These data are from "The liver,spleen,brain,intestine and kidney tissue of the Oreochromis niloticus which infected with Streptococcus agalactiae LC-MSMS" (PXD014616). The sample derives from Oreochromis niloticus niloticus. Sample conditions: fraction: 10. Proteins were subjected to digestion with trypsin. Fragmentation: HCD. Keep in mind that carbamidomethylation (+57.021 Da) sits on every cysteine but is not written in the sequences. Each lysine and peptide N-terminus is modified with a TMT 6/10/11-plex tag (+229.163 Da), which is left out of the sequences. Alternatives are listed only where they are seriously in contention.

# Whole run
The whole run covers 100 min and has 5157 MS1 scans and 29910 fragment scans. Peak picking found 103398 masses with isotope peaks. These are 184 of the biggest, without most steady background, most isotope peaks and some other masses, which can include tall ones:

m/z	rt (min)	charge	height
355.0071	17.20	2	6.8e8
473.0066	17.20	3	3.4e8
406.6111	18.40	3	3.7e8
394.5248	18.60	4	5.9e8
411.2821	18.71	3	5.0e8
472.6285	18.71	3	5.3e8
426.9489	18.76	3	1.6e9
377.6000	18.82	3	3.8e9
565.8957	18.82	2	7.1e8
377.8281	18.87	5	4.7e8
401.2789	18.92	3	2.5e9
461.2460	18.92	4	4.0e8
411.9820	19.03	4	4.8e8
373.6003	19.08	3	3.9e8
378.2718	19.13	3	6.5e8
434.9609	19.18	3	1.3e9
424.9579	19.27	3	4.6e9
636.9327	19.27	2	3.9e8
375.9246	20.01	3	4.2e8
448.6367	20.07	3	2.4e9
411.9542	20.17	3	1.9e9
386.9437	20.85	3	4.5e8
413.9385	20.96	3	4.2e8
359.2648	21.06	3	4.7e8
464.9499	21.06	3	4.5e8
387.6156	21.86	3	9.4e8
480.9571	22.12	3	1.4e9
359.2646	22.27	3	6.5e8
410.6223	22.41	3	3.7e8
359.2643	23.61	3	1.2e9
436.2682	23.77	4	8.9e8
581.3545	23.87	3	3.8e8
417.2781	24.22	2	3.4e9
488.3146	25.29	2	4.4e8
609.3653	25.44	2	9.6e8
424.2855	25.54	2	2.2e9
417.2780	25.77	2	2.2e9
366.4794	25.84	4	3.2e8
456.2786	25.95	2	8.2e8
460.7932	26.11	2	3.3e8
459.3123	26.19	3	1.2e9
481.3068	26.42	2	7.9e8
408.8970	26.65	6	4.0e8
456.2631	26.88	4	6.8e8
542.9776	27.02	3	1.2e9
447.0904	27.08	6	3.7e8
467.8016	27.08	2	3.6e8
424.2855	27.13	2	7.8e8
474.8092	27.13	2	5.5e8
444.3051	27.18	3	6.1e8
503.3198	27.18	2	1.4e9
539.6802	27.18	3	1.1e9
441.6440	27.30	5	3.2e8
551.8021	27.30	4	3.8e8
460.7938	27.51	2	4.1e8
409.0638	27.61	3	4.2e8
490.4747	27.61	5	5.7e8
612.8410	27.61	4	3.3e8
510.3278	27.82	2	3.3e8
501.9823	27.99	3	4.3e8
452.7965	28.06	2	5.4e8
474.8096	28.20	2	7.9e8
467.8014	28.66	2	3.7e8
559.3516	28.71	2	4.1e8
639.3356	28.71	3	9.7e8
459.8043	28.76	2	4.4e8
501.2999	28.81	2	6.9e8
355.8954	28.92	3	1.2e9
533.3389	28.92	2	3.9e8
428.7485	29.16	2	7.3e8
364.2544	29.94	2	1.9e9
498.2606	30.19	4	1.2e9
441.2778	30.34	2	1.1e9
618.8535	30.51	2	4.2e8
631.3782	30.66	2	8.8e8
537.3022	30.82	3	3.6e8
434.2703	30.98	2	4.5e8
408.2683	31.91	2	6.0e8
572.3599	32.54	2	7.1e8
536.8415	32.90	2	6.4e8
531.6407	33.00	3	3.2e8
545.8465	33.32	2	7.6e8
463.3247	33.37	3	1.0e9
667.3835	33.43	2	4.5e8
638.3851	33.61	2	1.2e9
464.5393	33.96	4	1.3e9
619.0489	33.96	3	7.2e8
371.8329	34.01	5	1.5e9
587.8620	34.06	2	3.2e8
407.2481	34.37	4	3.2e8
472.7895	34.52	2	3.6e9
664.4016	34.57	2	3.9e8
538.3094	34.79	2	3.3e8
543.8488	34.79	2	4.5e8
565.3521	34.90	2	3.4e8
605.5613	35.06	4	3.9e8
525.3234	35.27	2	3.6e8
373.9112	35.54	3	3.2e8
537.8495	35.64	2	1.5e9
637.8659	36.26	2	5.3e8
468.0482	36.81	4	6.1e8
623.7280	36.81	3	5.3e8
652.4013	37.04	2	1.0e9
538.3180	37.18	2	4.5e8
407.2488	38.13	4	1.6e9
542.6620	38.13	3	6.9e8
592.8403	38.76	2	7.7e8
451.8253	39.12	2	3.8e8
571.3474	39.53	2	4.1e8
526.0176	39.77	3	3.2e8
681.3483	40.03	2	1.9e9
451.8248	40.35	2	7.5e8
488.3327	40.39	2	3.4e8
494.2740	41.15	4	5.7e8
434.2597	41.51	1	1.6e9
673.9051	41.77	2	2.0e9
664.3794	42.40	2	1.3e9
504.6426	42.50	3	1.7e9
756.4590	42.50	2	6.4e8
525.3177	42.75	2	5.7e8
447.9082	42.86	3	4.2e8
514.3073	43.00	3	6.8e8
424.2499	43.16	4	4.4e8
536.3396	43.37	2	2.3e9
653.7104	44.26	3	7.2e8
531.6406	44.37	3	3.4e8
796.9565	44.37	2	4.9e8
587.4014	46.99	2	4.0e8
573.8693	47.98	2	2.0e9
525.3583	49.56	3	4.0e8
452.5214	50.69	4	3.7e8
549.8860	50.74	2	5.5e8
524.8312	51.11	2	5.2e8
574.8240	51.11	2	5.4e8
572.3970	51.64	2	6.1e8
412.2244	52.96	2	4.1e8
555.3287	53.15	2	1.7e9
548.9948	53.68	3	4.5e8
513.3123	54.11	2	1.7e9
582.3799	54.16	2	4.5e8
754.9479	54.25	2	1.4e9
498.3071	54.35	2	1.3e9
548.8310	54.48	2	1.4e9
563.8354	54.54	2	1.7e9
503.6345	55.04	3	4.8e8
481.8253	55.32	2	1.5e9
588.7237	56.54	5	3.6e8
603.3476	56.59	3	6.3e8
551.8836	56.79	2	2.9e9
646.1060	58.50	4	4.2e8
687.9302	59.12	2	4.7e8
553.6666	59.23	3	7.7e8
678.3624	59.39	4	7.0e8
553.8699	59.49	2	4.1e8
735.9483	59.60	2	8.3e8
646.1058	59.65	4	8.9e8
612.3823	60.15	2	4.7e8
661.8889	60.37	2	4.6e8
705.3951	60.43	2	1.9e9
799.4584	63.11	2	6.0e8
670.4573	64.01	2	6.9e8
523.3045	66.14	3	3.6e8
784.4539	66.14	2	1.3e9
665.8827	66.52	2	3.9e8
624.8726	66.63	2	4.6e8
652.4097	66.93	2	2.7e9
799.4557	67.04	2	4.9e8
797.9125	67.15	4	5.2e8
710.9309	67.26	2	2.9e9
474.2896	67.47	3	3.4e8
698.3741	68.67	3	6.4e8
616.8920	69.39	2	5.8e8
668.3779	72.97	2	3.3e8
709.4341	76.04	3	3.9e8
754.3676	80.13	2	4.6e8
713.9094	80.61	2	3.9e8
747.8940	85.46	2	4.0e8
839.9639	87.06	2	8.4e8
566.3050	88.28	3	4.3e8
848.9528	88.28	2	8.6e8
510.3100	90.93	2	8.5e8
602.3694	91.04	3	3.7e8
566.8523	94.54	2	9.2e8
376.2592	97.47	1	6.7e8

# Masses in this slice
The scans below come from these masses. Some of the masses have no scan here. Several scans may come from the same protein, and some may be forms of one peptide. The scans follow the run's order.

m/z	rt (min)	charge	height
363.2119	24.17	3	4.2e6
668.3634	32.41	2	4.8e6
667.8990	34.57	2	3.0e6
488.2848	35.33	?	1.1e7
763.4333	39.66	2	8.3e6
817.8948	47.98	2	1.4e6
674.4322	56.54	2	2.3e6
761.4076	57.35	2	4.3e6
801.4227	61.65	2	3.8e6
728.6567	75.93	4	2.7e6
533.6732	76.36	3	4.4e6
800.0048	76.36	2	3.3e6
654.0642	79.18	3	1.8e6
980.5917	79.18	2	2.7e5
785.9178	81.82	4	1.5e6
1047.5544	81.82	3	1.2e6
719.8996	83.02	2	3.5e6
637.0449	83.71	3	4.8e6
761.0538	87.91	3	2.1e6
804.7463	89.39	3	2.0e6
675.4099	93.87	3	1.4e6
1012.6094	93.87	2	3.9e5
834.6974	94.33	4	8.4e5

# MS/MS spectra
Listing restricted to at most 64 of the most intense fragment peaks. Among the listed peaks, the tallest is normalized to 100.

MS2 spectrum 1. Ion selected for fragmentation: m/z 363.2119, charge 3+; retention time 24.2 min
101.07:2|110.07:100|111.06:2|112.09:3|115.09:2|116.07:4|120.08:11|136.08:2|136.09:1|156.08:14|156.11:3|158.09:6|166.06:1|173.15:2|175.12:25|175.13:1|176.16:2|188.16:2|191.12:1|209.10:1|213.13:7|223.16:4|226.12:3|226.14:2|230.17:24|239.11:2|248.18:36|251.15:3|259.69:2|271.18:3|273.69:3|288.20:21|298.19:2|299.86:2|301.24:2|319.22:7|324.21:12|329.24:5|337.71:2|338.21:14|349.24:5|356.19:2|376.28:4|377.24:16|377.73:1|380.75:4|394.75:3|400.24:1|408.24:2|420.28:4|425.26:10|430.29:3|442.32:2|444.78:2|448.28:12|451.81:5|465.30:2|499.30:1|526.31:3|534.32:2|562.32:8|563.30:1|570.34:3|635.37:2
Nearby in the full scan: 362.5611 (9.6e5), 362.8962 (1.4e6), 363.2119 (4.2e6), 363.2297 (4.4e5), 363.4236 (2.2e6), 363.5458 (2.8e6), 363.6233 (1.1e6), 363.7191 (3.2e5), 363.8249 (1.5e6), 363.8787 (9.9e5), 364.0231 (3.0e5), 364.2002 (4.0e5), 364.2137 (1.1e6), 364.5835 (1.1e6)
Proposed sequence: FANTHLR - 99%
From: Cytochrome P450 2J2 (LOC100701797, A0A669BN38)
Marked peaks: 175.12: y1 | 288.20: y2 | 425.26: y3 | 213.13: y3^2+ | 526.31: y4 | 377.24: b1 | 448.28: b2 | 562.32: b3 | 158.09: y1-NH3 | 271.18: y2-NH3 | 408.24: y3-NH3 | 349.24: a1 | 420.28: a2 | 534.32: a3 | 223.16: int(HL-CO) | 239.11: int(TH) | 251.15: int(HL) | 110.07: H immonium | 112.09: R-NH3 immonium | 120.08: F immonium | 230.17: cleaved tag

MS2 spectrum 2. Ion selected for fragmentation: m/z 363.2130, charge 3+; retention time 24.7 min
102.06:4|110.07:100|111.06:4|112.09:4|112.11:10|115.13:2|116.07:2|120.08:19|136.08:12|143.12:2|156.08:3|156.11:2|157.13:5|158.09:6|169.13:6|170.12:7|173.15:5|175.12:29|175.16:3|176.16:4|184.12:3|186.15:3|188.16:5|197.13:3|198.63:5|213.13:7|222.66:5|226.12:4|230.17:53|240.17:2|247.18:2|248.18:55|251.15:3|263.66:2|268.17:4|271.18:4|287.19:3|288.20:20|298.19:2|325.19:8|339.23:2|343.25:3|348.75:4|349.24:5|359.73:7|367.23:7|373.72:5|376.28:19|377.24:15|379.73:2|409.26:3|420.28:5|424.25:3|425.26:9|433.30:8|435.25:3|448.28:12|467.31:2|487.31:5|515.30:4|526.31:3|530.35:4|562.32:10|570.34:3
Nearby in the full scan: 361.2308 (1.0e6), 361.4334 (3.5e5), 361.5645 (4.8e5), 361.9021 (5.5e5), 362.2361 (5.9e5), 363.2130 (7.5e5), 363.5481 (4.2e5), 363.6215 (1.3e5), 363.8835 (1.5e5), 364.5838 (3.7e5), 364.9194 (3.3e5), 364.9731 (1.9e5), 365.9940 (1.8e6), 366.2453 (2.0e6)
Same precursor as scan 1. The peaks in common include that scan's b1, b2, b3, y1, y2, y3, y3^2+ and y4.
Proposed sequence: FANTHLR - 98%
From: Cytochrome P450 2J2 (LOC100701797, A0A669BN38)
Marked peaks: 175.12: y1 | 288.20: y2 | 425.26: y3 | 213.13: y3^2+ | 526.31: y4 | 263.66: y4^2+ | 377.24: b1 | 448.28: b2 | 562.32: b3 | 158.09: y1-NH3 | 271.18: y2-NH3 | 349.24: a1 | 420.28: a2 | 251.15: int(HL) | 110.07: H immonium | 112.09: R-NH3 immonium | 120.08: F immonium | 230.17: cleaved tag

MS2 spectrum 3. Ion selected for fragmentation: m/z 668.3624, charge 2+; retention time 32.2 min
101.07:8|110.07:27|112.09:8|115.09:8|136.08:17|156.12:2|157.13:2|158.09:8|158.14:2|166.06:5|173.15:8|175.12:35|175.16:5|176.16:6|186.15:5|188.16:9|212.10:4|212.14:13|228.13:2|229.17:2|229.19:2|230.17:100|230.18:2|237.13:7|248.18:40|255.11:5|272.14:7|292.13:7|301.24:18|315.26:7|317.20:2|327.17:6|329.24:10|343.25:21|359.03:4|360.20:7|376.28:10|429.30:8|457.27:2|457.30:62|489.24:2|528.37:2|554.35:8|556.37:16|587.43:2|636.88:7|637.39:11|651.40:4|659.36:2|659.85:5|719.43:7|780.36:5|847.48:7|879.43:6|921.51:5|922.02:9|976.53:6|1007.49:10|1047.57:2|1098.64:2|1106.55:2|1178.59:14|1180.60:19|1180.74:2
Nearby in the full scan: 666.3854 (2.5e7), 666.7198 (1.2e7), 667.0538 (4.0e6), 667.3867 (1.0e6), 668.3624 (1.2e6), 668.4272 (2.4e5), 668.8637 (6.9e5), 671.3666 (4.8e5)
Proposed sequence: VQVYQEANR - 99%
From: Phosphoribosyl pyrophosphate synthase-associated protein 2 (PRPSAP2, A0A669BP51)
Marked peaks: 175.12: y1 | 360.20: y3 | 489.24: y4 | 780.36: y6 | 879.43: y7 | 1007.49: y8 | 329.24: b1 | 457.30: b2 | 556.37: b3 | 719.43: b4 | 847.48: b5 | 976.53: b6 | 1047.57: b7 | 158.09: y1-NH3 | 272.14: y2-NH3 | 301.24: a1 | 429.30: a2 | 528.37: a3 | 659.36: prec-H2O^2+ | 659.85: prec-NH3^2+ | 101.07: Q immonium | 112.09: R-NH3 immonium | 136.08: Y immonium | 230.17: cleaved tag

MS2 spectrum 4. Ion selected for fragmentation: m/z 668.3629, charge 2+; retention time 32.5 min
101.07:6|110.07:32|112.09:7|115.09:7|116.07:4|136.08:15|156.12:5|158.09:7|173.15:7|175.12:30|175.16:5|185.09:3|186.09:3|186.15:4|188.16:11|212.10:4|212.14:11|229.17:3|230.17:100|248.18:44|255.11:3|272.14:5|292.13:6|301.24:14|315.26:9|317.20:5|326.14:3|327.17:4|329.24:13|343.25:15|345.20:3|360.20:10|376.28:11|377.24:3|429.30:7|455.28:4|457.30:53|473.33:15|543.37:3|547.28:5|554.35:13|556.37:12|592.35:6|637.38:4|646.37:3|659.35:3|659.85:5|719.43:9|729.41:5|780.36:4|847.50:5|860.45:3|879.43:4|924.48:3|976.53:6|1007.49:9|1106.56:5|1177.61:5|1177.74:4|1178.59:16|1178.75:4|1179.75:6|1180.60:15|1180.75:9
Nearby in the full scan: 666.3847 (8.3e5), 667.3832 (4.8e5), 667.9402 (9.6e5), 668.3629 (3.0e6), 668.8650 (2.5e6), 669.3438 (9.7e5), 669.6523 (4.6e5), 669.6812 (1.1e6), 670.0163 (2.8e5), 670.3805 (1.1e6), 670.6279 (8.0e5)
Same precursor as scan 3 and at about the same time. Recurring here: that scan's b4, b5, b6, y1, y3, y6, y7 and y8.
Proposed sequence: VQVYQEANR - 99%
From: Phosphoribosyl pyrophosphate synthase-associated protein 2 (PRPSAP2, A0A669BP51)
Marked peaks: 175.12: y1 | 360.20: y3 | 780.36: y6 | 879.43: y7 | 1007.49: y8 | 329.24: b1 | 457.30: b2 | 556.37: b3 | 719.43: b4 | 847.50: b5 | 976.53: b6 | 158.09: y1-NH3 | 272.14: y2-NH3 | 301.24: a1 | 429.30: a2 | 659.35: prec-H2O^2+ | 659.85: prec-NH3^2+ | 101.07: Q immonium | 112.09: R-NH3 immonium | 136.08: Y immonium | 230.17: cleaved tag

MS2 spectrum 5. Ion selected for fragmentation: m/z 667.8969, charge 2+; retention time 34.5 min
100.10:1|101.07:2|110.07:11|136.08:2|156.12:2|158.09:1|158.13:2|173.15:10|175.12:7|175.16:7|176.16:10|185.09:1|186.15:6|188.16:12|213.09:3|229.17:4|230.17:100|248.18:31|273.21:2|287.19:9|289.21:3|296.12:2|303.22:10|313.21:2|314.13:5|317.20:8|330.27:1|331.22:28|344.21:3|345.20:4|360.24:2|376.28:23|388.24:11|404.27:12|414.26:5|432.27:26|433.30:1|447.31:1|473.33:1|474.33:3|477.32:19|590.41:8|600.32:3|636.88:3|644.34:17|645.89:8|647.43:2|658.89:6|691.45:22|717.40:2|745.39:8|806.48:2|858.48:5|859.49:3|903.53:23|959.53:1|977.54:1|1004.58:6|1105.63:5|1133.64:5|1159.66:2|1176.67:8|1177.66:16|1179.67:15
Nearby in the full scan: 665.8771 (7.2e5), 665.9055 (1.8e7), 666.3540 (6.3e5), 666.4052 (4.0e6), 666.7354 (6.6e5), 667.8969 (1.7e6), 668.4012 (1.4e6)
Proposed sequence: TTPDTITK - 99%
From: Alpha-2-macroglobulin (LOC100699612, A0A669BBN4)
Marked peaks: 376.28: y1 | 477.32: y2 | 590.41: y3 | 691.45: y4 | 806.48: y5 | 903.53: y6 | 1004.58: y7 | 331.22: b1 | 432.27: b2 | 644.34: b4 | 745.39: b5 | 858.48: b6 | 959.53: b7 | 414.26: b2-H2O | 303.22: a1 | 404.27: a2 | 717.40: a5 | 658.89: prec-H2O^2+ | 296.12: int(TPD-H2O) | 314.13: int(TPD) | 230.17: cleaved tag

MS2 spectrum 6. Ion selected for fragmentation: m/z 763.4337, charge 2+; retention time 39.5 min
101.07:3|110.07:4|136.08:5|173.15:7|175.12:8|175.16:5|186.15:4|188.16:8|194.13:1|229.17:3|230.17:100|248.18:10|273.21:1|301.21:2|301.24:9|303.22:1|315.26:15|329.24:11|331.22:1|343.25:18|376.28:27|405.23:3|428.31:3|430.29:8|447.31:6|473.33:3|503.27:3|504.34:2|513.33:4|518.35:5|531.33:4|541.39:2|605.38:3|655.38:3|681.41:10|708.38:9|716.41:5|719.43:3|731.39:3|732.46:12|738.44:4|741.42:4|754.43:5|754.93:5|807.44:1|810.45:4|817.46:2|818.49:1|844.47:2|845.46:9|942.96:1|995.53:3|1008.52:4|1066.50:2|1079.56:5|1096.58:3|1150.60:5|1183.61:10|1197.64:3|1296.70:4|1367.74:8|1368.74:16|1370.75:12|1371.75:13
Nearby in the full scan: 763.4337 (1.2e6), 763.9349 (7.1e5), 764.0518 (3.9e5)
Proposed sequence: ISTGQEYAAK - 99%
From: a variant or close relative of calcium/calmodulin-dependent protein kinase (LOC100705041, I3KFR0)
Marked peaks: 376.28: y1 | 447.31: y2 | 518.35: y3 | 681.41: y4 | 810.45: y5 | 995.53: y7 | 1096.58: y8 | 1183.61: y9 | 343.25: b1 | 430.29: b2 | 531.33: b3 | 716.41: b5 | 845.46: b6 | 1008.52: b7 | 1079.56: b8 | 1150.60: b9 | 315.26: a1 | 817.46: a6 | 754.43: prec-H2O^2+ | 101.07: Q immonium | 136.08: Y immonium | 230.17: cleaved tag | 754.93: prec-H2O^2+ M+1

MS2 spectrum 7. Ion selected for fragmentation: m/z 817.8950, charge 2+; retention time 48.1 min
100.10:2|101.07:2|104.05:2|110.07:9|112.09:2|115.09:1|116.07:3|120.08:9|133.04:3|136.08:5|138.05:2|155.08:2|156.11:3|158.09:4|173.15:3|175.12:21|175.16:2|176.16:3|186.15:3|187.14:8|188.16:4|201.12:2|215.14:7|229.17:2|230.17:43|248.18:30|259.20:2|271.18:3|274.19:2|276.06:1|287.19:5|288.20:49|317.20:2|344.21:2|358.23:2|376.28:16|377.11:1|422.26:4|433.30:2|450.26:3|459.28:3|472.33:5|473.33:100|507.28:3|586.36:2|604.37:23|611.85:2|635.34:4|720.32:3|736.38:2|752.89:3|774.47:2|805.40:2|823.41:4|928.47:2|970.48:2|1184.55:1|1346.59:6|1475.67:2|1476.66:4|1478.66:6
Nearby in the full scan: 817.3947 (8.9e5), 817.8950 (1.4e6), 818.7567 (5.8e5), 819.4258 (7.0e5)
Proposed sequence: GYGQTSFTCDIR isolated at M+1 - 99%
From: Alpha-2-macroglobulin (LOC100699612, A0A669BBN4)
Marked peaks: 175.12: y1 | 288.20: y2 | 1184.55: y10 | 287.19: b1 | 450.26: b2 | 507.28: b3 | 635.34: b4 | 736.38: b5 | 823.41: b6 | 970.48: b7 | 1346.59: b10 | 158.09: y1-NH3 | 271.18: y2-NH3 | 805.40: b6-H2O | 259.20: a1 | 422.26: a2 | 377.11: int(TCD) | 101.07: Q immonium | 112.09: R-NH3 immonium | 120.08: F immonium | 133.04: C(cam) immonium | 136.08: Y immonium | 230.17: cleaved tag

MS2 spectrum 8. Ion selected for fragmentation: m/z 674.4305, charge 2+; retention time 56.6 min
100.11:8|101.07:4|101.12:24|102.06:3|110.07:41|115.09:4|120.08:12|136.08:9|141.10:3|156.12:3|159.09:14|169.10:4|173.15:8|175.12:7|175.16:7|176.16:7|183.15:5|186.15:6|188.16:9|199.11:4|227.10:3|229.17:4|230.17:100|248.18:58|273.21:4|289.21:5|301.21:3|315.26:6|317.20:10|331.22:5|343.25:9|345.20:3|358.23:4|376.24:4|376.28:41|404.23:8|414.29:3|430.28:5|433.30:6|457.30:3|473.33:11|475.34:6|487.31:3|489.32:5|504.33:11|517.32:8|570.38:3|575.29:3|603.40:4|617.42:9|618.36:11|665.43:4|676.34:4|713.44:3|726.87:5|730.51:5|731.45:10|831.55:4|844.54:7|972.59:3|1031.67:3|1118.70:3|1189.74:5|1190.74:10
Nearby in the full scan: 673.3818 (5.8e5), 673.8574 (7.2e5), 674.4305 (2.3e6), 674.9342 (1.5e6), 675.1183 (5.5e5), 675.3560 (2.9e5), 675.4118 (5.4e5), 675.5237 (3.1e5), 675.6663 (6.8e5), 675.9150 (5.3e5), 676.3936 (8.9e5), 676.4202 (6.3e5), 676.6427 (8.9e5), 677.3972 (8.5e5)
Proposed sequence: SSLTLLQK - 99%
From: Alpha-2-macroglobulin (LOC100699612, A0A669BBN4)
Marked peaks: 376.28: y1 | 504.33: y2 | 617.42: y3 | 730.51: y4 | 831.55: y5 | 1031.67: y7 | 317.20: b1 | 404.23: b2 | 517.32: b3 | 618.36: b4 | 731.45: b5 | 844.54: b6 | 972.59: b7 | 487.31: y2-NH3 | 713.44: b5-H2O | 289.21: a1 | 376.24: a2 | 489.32: a3 | 665.43: prec-H2O^2+ | 101.07: Q immonium | 230.17: cleaved tag

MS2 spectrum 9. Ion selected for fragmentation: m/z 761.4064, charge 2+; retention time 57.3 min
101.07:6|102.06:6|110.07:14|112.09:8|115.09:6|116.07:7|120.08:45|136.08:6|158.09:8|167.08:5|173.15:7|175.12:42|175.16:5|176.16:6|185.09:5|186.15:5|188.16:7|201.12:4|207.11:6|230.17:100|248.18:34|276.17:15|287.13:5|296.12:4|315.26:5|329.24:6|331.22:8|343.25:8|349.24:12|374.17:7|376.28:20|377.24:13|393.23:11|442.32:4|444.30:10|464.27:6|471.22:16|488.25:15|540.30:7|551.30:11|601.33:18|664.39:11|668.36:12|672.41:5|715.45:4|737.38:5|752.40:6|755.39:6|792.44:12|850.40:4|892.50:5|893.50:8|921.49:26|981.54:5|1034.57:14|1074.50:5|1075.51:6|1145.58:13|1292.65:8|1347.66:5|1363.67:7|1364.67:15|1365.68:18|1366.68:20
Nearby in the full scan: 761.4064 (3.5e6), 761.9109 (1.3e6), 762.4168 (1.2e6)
Proposed sequence: FSSLQELPSER - 99%
From: Alpha-2-macroglobulin (LOC100699612, A0A669BBN4)
Marked peaks: 175.12: y1 | 488.25: y4 | 601.33: y5 | 1145.58: y10 | 377.24: b1 | 464.27: b2 | 551.30: b3 | 664.39: b4 | 792.44: b5 | 921.49: b6 | 1034.57: b7 | 158.09: y1-NH3 | 287.13: y2-NH3 | 374.17: y3-NH3 | 471.22: y4-NH3 | 349.24: a1 | 893.50: a6 | 752.40: prec-H2O^2+ | 101.07: Q immonium | 102.06: E immonium | 112.09: R-NH3 immonium | 120.08: F immonium | 230.17: cleaved tag

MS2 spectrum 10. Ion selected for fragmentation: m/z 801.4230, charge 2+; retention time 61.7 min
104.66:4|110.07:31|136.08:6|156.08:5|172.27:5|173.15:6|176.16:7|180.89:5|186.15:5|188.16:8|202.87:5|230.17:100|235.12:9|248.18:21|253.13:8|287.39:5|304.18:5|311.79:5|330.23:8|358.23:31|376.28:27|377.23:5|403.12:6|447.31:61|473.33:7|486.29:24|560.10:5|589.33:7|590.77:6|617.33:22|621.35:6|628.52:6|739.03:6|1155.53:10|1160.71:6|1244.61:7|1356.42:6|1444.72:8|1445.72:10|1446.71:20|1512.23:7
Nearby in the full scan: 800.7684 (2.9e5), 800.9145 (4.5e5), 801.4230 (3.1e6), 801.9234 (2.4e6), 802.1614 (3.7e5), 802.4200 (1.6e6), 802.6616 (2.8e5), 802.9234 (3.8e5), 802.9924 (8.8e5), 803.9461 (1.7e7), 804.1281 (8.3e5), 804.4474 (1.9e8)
Proposed sequence: QQMFEFDAK - 65%
From: Ubiquitin carboxyl-terminal hydrolase (UCHL5, I3JY32), if the peptide is right
Marked peaks: 376.28: y1 | 447.31: y2 | 1244.61: y8 | 358.23: b1 | 486.29: b2 | 617.33: b3 | 1155.53: b7 | 330.23: a1 | 589.33: a3 | 230.17: cleaved tag

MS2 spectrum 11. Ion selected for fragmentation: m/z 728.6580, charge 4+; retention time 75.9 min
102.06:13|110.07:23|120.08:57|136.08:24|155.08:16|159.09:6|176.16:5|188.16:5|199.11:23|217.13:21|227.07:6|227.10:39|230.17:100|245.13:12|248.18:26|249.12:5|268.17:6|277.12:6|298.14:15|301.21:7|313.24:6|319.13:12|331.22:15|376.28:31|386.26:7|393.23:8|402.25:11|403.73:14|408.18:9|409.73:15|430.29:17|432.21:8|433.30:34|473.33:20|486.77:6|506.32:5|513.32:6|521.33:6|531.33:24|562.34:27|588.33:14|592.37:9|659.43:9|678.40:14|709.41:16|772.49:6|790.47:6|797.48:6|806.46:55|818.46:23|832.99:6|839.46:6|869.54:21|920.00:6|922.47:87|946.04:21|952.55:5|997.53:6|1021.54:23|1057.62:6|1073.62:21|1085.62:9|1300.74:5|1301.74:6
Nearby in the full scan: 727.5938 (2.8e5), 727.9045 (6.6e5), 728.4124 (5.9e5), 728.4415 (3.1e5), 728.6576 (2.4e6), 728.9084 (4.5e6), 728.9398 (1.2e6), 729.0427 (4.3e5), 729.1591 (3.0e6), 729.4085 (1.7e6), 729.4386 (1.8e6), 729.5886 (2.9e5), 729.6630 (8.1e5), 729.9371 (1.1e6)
Proposed sequence: TVTFEDVPEAYKPGIPFEGK - 99%
From: Alpha-2-macroglobulin (LOC100699612, A0A669BBN4)
Marked peaks: 376.28: y1 | 433.30: y2 | 562.34: y3 | 709.41: y4 | 806.46: y5 | 403.73: y5^2+ | 1073.62: y8 | 797.48: y10^2+ | 832.99: y11^2+ | 946.04: y13^2+ | 331.22: b1 | 430.29: b2 | 531.33: b3 | 678.40: b4 | 922.47: b6 | 1021.54: b7 | 920.00: b12^2+ | 513.32: b3-H2O | 155.08: int(PG) | 199.11: int(PE-CO) | 217.13: int(PF-CO) | 227.10: int(PE) | 245.13: int(PF) | 249.12: int(TF) | 268.17: int(PGI) | 277.12: int(FE) | 298.14: int(PEA) | 521.33: int(YK) | 592.37: int(AYK) | 818.46: int(PEAYK) | 102.06: E immonium | 120.08: F immonium | 136.08: Y immonium | 230.17: cleaved tag

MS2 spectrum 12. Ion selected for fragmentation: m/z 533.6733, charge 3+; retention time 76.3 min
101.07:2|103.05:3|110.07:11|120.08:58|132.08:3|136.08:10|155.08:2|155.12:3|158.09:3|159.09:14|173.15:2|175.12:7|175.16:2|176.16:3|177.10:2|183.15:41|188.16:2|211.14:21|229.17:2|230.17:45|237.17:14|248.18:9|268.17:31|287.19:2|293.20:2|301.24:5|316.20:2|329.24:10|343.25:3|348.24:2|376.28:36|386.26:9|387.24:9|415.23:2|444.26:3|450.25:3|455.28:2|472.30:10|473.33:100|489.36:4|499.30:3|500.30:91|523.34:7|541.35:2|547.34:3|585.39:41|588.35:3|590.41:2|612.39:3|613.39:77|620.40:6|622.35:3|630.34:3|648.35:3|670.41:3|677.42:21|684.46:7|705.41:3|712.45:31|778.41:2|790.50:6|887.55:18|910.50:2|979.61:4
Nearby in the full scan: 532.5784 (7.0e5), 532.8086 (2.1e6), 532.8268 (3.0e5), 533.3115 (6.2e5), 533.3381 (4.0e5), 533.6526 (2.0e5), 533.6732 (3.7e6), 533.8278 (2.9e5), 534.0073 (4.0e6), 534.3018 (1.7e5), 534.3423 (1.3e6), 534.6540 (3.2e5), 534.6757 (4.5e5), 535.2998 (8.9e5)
Proposed sequence: VGNIVPLGFPK - 99%
From: Cytochrome P450 2J2 (LOC100701797, A0A669BN38)
Marked peaks: 376.28: y1 | 473.33: y2 | 237.17: y2^2+ | 620.40: y3 | 677.42: y4 | 790.50: y5 | 887.55: y6 | 329.24: b1 | 386.26: b2 | 500.30: b3 | 613.39: b4 | 712.45: b5 | 979.61: b8 | 387.24: y5-NH3^2+ | 301.24: a1 | 472.30: a3 | 585.39: a4 | 684.46: a5 | 183.15: int(PL-CO) | 211.14: int(PL) | 268.17: int(PLG) | 415.23: int(PLGF) | 120.08: F immonium | 230.17: cleaved tag

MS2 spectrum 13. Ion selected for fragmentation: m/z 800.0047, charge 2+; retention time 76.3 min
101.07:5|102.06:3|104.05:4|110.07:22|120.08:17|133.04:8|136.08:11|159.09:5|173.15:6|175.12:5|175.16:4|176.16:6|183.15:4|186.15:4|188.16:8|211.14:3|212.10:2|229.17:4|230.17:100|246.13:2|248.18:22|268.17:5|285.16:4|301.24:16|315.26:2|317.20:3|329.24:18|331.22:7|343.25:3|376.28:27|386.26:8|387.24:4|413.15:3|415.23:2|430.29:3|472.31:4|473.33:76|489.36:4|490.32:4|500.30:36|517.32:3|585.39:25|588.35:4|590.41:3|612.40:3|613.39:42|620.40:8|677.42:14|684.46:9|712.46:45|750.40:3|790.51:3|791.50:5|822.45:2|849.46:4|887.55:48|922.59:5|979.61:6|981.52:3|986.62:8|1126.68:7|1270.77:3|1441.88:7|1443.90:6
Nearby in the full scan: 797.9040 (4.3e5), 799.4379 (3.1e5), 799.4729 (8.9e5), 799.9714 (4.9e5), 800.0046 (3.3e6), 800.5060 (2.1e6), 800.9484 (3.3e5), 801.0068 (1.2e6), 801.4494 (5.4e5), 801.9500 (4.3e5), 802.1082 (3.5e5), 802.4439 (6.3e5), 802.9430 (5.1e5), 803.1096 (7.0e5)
The same neutral mass as scan 12, at another charge and at about the same time. Shared peaks include that scan's b5, b8, y1, y2, y3, y4, y5 and y6.
Proposed sequence: VGNIVPLGFPK - 99%
From: Cytochrome P450 2J2 (LOC100701797, A0A669BN38)
Marked peaks: 376.28: y1 | 473.33: y2 | 620.40: y3 | 677.42: y4 | 790.51: y5 | 887.55: y6 | 986.62: y7 | 1270.77: y10 | 329.24: b1 | 386.26: b2 | 500.30: b3 | 613.39: b4 | 712.46: b5 | 922.59: b7 | 979.61: b8 | 1126.68: b9 | 387.24: y5-NH3^2+ | 301.24: a1 | 472.31: a3 | 585.39: a4 | 684.46: a5 | 791.50: prec-NH3^2+ | 183.15: int(PL-CO) | 211.14: int(PL) | 268.17: int(PLG) | 285.16: int(GNI) | 415.23: int(PLGF) | 120.08: F immonium | 230.17: cleaved tag

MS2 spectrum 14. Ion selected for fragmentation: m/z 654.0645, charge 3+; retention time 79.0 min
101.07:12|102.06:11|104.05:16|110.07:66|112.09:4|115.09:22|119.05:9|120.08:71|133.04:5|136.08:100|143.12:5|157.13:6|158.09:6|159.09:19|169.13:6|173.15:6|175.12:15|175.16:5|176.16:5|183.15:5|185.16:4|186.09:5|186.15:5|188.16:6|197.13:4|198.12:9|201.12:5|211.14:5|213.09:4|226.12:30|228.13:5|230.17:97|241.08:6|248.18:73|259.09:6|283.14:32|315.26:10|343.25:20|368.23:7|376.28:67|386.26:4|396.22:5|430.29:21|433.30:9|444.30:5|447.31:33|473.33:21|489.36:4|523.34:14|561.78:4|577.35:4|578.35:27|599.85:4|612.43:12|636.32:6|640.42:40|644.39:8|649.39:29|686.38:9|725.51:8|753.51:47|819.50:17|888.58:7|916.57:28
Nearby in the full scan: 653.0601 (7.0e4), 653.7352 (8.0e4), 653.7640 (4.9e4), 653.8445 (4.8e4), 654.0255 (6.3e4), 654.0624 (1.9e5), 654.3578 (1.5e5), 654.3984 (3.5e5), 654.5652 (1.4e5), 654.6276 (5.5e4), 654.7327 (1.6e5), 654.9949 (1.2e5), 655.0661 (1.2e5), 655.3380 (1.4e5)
Proposed sequence: LSPIIYPQGLAMAK - 99%
From: small monomeric GTPase (RAC1, I3KV36)
Marked peaks: 376.28: y1 | 447.31: y2 | 578.35: y3 | 649.39: y4 | 819.50: y6 | 343.25: b1 | 430.29: b2 | 640.42: b4 | 753.51: b5 | 916.57: b6 | 315.26: a1 | 612.43: a4 | 725.51: a5 | 888.58: a6 | 283.14: int(PQG) | 396.22: int(PQGL) | 101.07: Q immonium | 104.05: M immonium | 136.08: Y immonium | 230.17: cleaved tag

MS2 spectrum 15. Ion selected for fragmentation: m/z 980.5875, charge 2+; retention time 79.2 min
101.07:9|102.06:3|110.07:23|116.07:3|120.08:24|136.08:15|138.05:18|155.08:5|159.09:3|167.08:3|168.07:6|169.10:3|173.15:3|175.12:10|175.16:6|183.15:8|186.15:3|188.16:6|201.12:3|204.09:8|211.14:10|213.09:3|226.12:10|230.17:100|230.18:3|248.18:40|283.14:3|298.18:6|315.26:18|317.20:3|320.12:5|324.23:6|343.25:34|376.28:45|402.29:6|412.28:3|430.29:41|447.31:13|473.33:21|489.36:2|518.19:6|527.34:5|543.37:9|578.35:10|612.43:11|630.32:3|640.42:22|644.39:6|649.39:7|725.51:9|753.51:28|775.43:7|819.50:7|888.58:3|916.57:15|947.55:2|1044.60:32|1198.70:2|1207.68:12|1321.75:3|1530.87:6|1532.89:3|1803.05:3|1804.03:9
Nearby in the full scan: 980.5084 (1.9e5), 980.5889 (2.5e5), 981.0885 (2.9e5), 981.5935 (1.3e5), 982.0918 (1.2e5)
Same neutral mass as scan 14, at another charge and at about the same time. Recurring here: scan 14's b4, b5, b6, y1, y2, y3, y4 and y6.
Proposed sequence: LSPIIYPQGLAMAK - 99%
From: small monomeric GTPase (RAC1, I3KV36)
Marked peaks: 376.28: y1 | 447.31: y2 | 578.35: y3 | 649.39: y4 | 819.50: y6 | 947.55: y7 | 1044.60: y8 | 1207.68: y9 | 343.25: b1 | 430.29: b2 | 527.34: b3 | 640.42: b4 | 753.51: b5 | 916.57: b6 | 1198.70: b9 | 412.28: b2-H2O | 315.26: a1 | 402.29: a2 | 612.43: a4 | 725.51: a5 | 888.58: a6 | 183.15: int(PI-CO) | 211.14: int(PI) | 226.12: int(PQ) | 283.14: int(PQG) | 298.18: int(SPI) | 324.23: int(PII) | 101.07: Q immonium | 136.08: Y immonium | 230.17: cleaved tag

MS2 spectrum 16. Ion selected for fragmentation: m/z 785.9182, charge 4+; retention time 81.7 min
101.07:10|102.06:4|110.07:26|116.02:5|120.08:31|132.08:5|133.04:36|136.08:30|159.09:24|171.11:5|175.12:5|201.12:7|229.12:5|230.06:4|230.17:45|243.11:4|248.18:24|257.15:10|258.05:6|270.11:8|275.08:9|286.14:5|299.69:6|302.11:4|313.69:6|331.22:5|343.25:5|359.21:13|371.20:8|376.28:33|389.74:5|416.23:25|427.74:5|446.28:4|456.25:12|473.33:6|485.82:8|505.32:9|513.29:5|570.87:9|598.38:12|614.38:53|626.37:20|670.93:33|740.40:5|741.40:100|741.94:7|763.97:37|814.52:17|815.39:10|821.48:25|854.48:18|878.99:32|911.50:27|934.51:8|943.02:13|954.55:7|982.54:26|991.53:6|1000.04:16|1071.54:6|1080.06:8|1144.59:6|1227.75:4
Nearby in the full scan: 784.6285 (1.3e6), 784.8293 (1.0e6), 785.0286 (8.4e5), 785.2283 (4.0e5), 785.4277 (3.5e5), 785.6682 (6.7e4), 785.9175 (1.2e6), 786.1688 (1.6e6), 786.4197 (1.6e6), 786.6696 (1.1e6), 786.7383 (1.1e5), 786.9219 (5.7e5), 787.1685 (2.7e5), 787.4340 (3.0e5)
Proposed sequence: EGPIDLGACNQDDWISAVRPVIEK - 99%
From: Ubiquitin carboxyl-terminal hydrolase (UCHL5, I3JY32)
Marked peaks: 376.28: y1 | 505.32: y2 | 814.52: y5 | 485.82: y6^2+ | 570.87: y8^2+ | 1227.75: y9 | 614.38: y9^2+ | 670.93: y10^2+ | 763.97: y11^2+ | 821.48: y12^2+ | 878.99: y13^2+ | 943.02: y14^2+ | 1000.04: y15^2+ | 1080.06: y16^2+ | 359.21: b1 | 416.23: b2 | 513.29: b3 | 626.37: b4 | 741.40: b5 | 854.48: b6 | 911.50: b7 | 982.54: b8 | 934.51: y14-NH3^2+ | 991.53: y15-NH3^2+ | 1071.54: y16-NH3^2+ | 331.22: a1 | 598.38: a4 | 954.55: a8 | 171.11: int(LG) | 201.12: int(IS) | 229.12: int(ID) | 243.11: int(NQ) | 275.08: int(CN) | 286.14: int(DLG) | 302.11: int(DW) | 101.07: Q immonium | 102.06: E immonium | 133.04: C(cam) immonium | 159.09: W immonium | 230.17: cleaved tag

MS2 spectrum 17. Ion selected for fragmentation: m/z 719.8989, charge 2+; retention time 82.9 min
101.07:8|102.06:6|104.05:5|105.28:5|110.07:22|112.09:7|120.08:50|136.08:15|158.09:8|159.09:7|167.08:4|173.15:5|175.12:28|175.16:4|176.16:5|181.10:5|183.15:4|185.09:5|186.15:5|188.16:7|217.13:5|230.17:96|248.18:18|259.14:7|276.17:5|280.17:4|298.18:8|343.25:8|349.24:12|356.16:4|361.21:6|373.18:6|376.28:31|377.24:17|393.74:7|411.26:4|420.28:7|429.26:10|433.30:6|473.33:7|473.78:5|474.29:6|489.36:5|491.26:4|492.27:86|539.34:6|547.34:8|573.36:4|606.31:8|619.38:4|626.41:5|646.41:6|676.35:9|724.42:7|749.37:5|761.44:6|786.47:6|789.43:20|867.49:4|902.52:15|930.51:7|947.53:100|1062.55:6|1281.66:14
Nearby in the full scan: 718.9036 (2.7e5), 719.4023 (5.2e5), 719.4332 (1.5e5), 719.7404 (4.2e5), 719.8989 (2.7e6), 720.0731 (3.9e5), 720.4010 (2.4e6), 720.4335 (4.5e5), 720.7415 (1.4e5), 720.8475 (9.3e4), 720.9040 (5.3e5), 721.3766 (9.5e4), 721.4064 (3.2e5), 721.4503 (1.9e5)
Proposed sequence: FDPSLLFNTR - 99%
From: Prostaglandin G/H synthase 1 (ptgs1, A0A669E801)
Marked peaks: 175.12: y1 | 276.17: y2 | 947.53: y8 | 1062.55: y9 | 377.24: b1 | 492.27: b2 | 676.35: b4 | 789.43: b5 | 902.52: b6 | 158.09: y1-NH3 | 259.14: y2-NH3 | 373.18: y3-NH3 | 930.51: y8-NH3 | 349.24: a1 | 761.44: a5 | 167.08: int(PS-H2O) | 185.09: int(PS) | 280.17: int(PSL-H2O) | 298.18: int(PSL) | 411.26: int(PSLL) | 112.09: R-NH3 immonium | 120.08: F immonium | 230.17: cleaved tag

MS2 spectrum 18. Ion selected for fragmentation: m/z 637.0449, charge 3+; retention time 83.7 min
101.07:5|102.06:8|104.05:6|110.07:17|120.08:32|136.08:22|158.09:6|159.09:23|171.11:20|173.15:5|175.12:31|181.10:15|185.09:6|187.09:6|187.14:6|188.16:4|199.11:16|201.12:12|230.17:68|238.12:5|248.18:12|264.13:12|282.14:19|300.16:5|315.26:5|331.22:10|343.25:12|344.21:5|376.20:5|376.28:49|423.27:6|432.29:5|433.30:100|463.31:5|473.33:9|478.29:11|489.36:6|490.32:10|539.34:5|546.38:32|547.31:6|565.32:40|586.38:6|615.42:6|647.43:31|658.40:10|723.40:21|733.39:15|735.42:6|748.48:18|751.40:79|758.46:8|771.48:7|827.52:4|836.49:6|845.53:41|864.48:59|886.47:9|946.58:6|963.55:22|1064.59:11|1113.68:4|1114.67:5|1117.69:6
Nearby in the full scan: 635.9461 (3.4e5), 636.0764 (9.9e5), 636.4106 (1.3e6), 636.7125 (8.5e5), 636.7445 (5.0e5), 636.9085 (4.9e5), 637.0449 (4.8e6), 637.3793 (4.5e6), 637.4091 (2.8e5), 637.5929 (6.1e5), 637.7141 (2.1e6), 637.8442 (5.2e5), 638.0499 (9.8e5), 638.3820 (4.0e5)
Proposed sequence: TFSWIVTPTTLGK - 99%
From: Alpha-2-macroglobulin (LOC100699612, A0A669BBN4)
Marked peaks: 376.28: y1 | 433.30: y2 | 546.38: y3 | 647.43: y4 | 748.48: y5 | 845.53: y6 | 423.27: y6^2+ | 946.58: y7 | 331.22: b1 | 478.29: b2 | 565.32: b3 | 751.40: b4 | 864.48: b5 | 963.55: b6 | 1064.59: b7 | 827.52: y6-H2O | 547.31: b3-H2O | 733.39: b4-H2O | 723.40: a4 | 836.49: a5 | 171.11: int(LG) | 181.10: int(TP-H2O) | 199.11: int(TP) | 201.12: int(VT) | 282.14: int(TPT-H2O) | 300.16: int(TPT) | 120.08: F immonium | 159.09: W immonium | 230.17: cleaved tag

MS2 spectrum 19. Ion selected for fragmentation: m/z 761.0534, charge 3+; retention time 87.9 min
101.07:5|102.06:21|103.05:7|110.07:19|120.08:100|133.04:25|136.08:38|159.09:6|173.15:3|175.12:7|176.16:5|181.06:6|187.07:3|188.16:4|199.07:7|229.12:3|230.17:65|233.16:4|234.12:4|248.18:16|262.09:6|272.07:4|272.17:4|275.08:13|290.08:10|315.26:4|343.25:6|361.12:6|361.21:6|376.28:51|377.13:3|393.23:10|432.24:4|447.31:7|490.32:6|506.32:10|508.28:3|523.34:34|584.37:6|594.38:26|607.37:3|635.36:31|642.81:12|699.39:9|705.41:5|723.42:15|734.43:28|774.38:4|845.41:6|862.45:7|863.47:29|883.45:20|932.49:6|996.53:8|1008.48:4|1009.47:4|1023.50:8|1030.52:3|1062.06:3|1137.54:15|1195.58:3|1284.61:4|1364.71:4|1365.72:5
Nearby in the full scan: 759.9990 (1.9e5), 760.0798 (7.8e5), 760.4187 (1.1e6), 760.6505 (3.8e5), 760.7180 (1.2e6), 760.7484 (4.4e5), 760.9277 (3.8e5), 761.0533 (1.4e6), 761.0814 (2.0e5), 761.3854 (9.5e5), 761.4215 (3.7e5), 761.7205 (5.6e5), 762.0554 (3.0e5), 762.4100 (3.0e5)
Proposed sequence: YIEVECNFLCEAFK isolated at M+1 - 99%
From: Cytochrome P450 2J2 (LOC100701797, A0A669BN38)
Marked peaks: 376.28: y1 | 523.34: y2 | 594.38: y3 | 723.42: y4 | 883.45: y5 | 996.53: y6 | 393.23: b1 | 506.32: b2 | 635.36: b3 | 734.43: b4 | 863.47: b5 | 1023.50: b6 | 1137.54: b7 | 1284.61: b8 | 705.41: y4-H2O | 607.37: a3 | 229.12: int(EV) | 262.09: int(EC-CO) | 272.07: int(EC-H2O) | 275.08: int(CN) | 290.08: int(EC) | 361.12: int(CEA) | 102.06: E immonium | 120.08: F immonium | 133.04: C(cam) immonium | 136.08: Y immonium | 230.17: cleaved tag

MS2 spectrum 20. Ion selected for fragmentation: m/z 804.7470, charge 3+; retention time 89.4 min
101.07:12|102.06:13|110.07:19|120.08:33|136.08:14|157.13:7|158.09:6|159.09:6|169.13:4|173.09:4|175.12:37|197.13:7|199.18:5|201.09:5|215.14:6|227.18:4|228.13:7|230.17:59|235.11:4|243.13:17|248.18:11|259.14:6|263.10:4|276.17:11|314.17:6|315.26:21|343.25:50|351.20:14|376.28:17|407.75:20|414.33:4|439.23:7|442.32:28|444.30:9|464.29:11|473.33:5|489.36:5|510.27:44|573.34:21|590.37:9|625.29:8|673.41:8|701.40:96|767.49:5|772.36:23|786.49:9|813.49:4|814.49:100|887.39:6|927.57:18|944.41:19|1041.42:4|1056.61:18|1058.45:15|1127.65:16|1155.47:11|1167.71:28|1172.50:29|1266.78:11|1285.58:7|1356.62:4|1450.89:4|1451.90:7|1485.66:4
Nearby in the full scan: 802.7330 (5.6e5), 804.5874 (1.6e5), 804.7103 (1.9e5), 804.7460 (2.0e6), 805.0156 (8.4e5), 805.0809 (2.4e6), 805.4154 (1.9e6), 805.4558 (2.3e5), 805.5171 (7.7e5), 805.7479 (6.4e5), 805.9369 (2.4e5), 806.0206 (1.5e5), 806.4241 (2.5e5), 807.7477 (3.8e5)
Proposed sequence: ITEQLIEAINNGDFDAYTR - 99%
From: calcium/calmodulin-dependent protein kinase (LOC100705041, I3KFR0)
Marked peaks: 175.12: y1 | 276.17: y2 | 439.23: y3 | 510.27: y4 | 625.29: y5 | 772.36: y6 | 887.39: y7 | 944.41: y8 | 1058.45: y9 | 1172.50: y10 | 1285.58: y11 | 1356.62: y12 | 1485.66: y13 | 343.25: b1 | 444.30: b2 | 573.34: b3 | 701.40: b4 | 814.49: b5 | 927.57: b6 | 1056.61: b7 | 1127.65: b8 | 158.09: y1-NH3 | 259.14: y2-NH3 | 1041.42: y9-NH3 | 1155.47: y10-NH3 | 315.26: a1 | 673.41: a4 | 786.49: a5 | 173.09: int(EA-CO) | 199.18: int(LI-CO) | 201.09: int(EA) | 215.14: int(IE-CO) | 227.18: int(LI) | 228.13: int(IN) | 235.11: int(AY) | 243.13: int(IE) | 263.10: int(DF) | 314.17: int(IEA) | 101.07: Q immonium | 102.06: E immonium | 120.08: F immonium | 136.08: Y immonium | 230.17: cleaved tag

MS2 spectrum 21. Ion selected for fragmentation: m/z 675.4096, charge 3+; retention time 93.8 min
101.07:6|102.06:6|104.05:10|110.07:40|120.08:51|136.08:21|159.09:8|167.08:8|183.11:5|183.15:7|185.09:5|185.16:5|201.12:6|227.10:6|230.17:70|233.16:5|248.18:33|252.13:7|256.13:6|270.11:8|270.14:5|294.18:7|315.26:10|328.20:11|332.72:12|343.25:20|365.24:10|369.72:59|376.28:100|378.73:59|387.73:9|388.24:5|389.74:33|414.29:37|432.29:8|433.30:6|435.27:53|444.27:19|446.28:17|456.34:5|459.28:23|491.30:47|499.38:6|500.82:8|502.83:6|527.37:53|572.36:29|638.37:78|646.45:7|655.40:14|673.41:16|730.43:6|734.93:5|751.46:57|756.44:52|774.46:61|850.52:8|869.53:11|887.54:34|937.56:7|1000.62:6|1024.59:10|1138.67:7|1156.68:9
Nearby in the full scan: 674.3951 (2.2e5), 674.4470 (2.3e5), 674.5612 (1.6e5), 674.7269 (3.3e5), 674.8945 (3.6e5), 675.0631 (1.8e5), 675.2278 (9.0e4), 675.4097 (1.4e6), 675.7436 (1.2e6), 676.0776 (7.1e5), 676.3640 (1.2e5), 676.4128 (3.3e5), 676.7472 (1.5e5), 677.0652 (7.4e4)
Proposed sequence: GTAITTILSSVLFDK - 99%
From: Cytochrome P450 2J2 (LOC100701797, A0A669BN38)
Marked peaks: 376.28: y1 | 491.30: y2 | 638.37: y3 | 751.46: y4 | 850.52: y5 | 937.56: y6 | 1024.59: y7 | 388.24: b2 | 459.28: b3 | 572.36: b4 | 673.41: b5 | 774.46: b6 | 887.54: b7 | 1000.62: b8 | 655.40: b5-H2O | 756.44: b6-H2O | 1156.68: b10-H2O | 183.11: int(LS-H2O) | 201.12: int(LS) | 120.08: F immonium | 230.17: cleaved tag

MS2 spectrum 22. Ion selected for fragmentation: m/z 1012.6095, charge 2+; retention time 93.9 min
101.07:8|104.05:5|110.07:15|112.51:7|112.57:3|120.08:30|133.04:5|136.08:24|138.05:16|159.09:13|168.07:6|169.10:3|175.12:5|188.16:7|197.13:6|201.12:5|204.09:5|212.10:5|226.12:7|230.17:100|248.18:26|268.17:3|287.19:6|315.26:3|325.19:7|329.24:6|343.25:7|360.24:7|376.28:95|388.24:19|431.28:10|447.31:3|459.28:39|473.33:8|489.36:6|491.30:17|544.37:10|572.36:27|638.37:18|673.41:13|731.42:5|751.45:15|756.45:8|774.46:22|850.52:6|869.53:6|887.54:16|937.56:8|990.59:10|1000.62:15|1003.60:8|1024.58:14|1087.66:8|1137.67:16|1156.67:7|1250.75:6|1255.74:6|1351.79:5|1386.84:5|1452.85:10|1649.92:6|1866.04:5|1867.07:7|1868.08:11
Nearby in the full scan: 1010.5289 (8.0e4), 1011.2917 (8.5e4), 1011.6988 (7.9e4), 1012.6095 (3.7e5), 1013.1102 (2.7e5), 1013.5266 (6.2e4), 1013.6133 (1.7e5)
Same neutral mass as scan 21, in a different charge state and at about the same time. Recurring here: scan 21's b8, y1, y2, y3, y4, y5, y6 and y7.
Proposed sequence: GTAITTILSSVLFDK - 99%
From: Cytochrome P450 2J2 (LOC100701797, A0A669BN38)
Marked peaks: 376.28: y1 | 491.30: y2 | 638.37: y3 | 751.45: y4 | 850.52: y5 | 937.56: y6 | 1024.58: y7 | 1137.67: y8 | 1250.75: y9 | 1351.79: y10 | 1452.85: y11 | 287.19: b1 | 388.24: b2 | 459.28: b3 | 572.36: b4 | 673.41: b5 | 774.46: b6 | 887.54: b7 | 1000.62: b8 | 1087.66: b9 | 1386.84: b12 | 756.45: b6-H2O | 1156.67: b10-H2O | 1255.74: b11-H2O | 360.24: a2 | 431.28: a3 | 544.37: a4 | 1003.60: prec-H2O^2+ | 201.12: int(LS) | 120.08: F immonium | 230.17: cleaved tag

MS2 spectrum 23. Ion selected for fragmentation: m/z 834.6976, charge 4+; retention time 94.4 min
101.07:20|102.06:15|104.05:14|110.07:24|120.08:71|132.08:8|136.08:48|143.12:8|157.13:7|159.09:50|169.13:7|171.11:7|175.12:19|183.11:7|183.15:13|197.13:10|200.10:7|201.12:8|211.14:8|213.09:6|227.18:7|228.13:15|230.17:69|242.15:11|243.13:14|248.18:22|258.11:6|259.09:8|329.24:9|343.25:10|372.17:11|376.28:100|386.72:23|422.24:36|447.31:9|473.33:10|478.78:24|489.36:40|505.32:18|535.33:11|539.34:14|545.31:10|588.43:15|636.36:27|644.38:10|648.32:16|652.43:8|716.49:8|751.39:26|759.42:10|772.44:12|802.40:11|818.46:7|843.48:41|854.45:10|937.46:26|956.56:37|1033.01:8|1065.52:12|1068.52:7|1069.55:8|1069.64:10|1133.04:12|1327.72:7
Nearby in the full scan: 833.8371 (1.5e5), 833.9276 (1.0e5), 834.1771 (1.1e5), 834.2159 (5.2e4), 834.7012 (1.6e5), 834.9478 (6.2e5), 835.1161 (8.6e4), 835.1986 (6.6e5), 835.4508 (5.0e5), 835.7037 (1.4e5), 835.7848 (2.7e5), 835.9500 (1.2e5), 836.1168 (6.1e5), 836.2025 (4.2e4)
Proposed sequence: ITAEQALKHPWICHRSTVASMM(+15.99)HR isolated at M+1 - 40% or ITAEQALKHPWICHRSTVASM(+15.99)MHR isolated at M+1 - 30% or ITAEQALKHP(+15.99)WICHRSTVASMMHR isolated at M+1 - 5%
From: calcium/calmodulin-dependent protein kinase (LOC100705041, I3KFR0), if the peptide is right
Marked peaks, taking the likeliest candidate: 175.12: y1 | 343.25: b1 | 644.38: b4 | 772.44: b5 | 843.48: b6 | 956.56: b7 | 101.07: Q immonium | 102.06: E immonium | 104.05: M immonium | 110.07: H immonium | 159.09: W immonium | 230.17: cleaved tag

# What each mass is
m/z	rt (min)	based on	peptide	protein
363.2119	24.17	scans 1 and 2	FANTHLR	Cytochrome P450 2J2 (A0A669BN38)
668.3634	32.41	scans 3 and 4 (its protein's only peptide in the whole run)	VQVYQEANR	PRPSAP2 (rests on one peptide)
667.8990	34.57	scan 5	TTPDTITK	Alpha-2-macroglobulin (A0A669BBN4)
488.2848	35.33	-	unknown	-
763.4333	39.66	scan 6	ISTGQEYAAK	a variant or close relative of calcium/calmodulin-dependent protein kinase (I3KFR0)
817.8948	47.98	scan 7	GYGQTSFTCDIR isolated at M+1	Alpha-2-macroglobulin (A0A669BBN4)
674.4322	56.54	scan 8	SSLTLLQK	Alpha-2-macroglobulin (A0A669BBN4)
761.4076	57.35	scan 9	FSSLQELPSER	Alpha-2-macroglobulin (A0A669BBN4)
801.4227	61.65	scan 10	QQMFEFDAK (uncertain)	UCHL5, if the peptide is right
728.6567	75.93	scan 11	TVTFEDVPEAYKPGIPFEGK	Alpha-2-macroglobulin (A0A669BBN4)
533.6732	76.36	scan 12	VGNIVPLGFPK	Cytochrome P450 2J2 (A0A669BN38)
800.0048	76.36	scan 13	VGNIVPLGFPK	Cytochrome P450 2J2 (A0A669BN38)
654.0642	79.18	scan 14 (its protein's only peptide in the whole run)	LSPIIYPQGLAMAK	RAC1 (rests on one peptide)
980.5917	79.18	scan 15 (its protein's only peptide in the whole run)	LSPIIYPQGLAMAK	RAC1 (rests on one peptide)
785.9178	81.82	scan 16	EGPIDLGACNQDDWISAVRPVIEK	UCHL5
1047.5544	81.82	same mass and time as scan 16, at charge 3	EGPIDLGACNQDDWISAVRPVIEK	UCHL5
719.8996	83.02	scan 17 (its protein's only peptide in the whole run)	FDPSLLFNTR	ptgs1 (rests on one peptide)
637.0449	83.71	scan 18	TFSWIVTPTTLGK	Alpha-2-macroglobulin (A0A669BBN4)
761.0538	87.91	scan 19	YIEVECNFLCEAFK isolated at M+1	Cytochrome P450 2J2 (A0A669BN38)
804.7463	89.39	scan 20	ITEQLIEAINNGDFDAYTR	calcium/calmodulin-dependent protein kinase (I3KFR0)
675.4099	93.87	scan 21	GTAITTILSSVLFDK	Cytochrome P450 2J2 (A0A669BN38)
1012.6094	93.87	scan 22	GTAITTILSSVLFDK	Cytochrome P450 2J2 (A0A669BN38)
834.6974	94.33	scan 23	ITAEQALKHPWICHRSTVASMM(+15.99)HR isolated at M+1 (only a guess)	calcium/calmodulin-dependent protein kinase (I3KFR0), if the peptide is right

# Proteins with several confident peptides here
- Scans 1, 2, 12, 13, 19, 21 and 22: 4 peptides of Cytochrome P450 2J2 (LOC100701797, A0A669BN38). These scans cover residues 131-137, 149-162, 363-373 and 389-403 of its 493 residues.
- Scans 5, 7, 8, 9, 11 and 18: 6 peptides of Alpha-2-macroglobulin (LOC100699612, A0A669BBN4). These scans cover residues 330-361, 567-577, 782-789, 879-891 and 1398-1405 of its 1509 residues.
- Scans 6 and 20: 2 peptides of calcium/calmodulin-dependent protein kinase (LOC100705041, I3KFR0) or of its close relatives. Scan 23 may belong here too.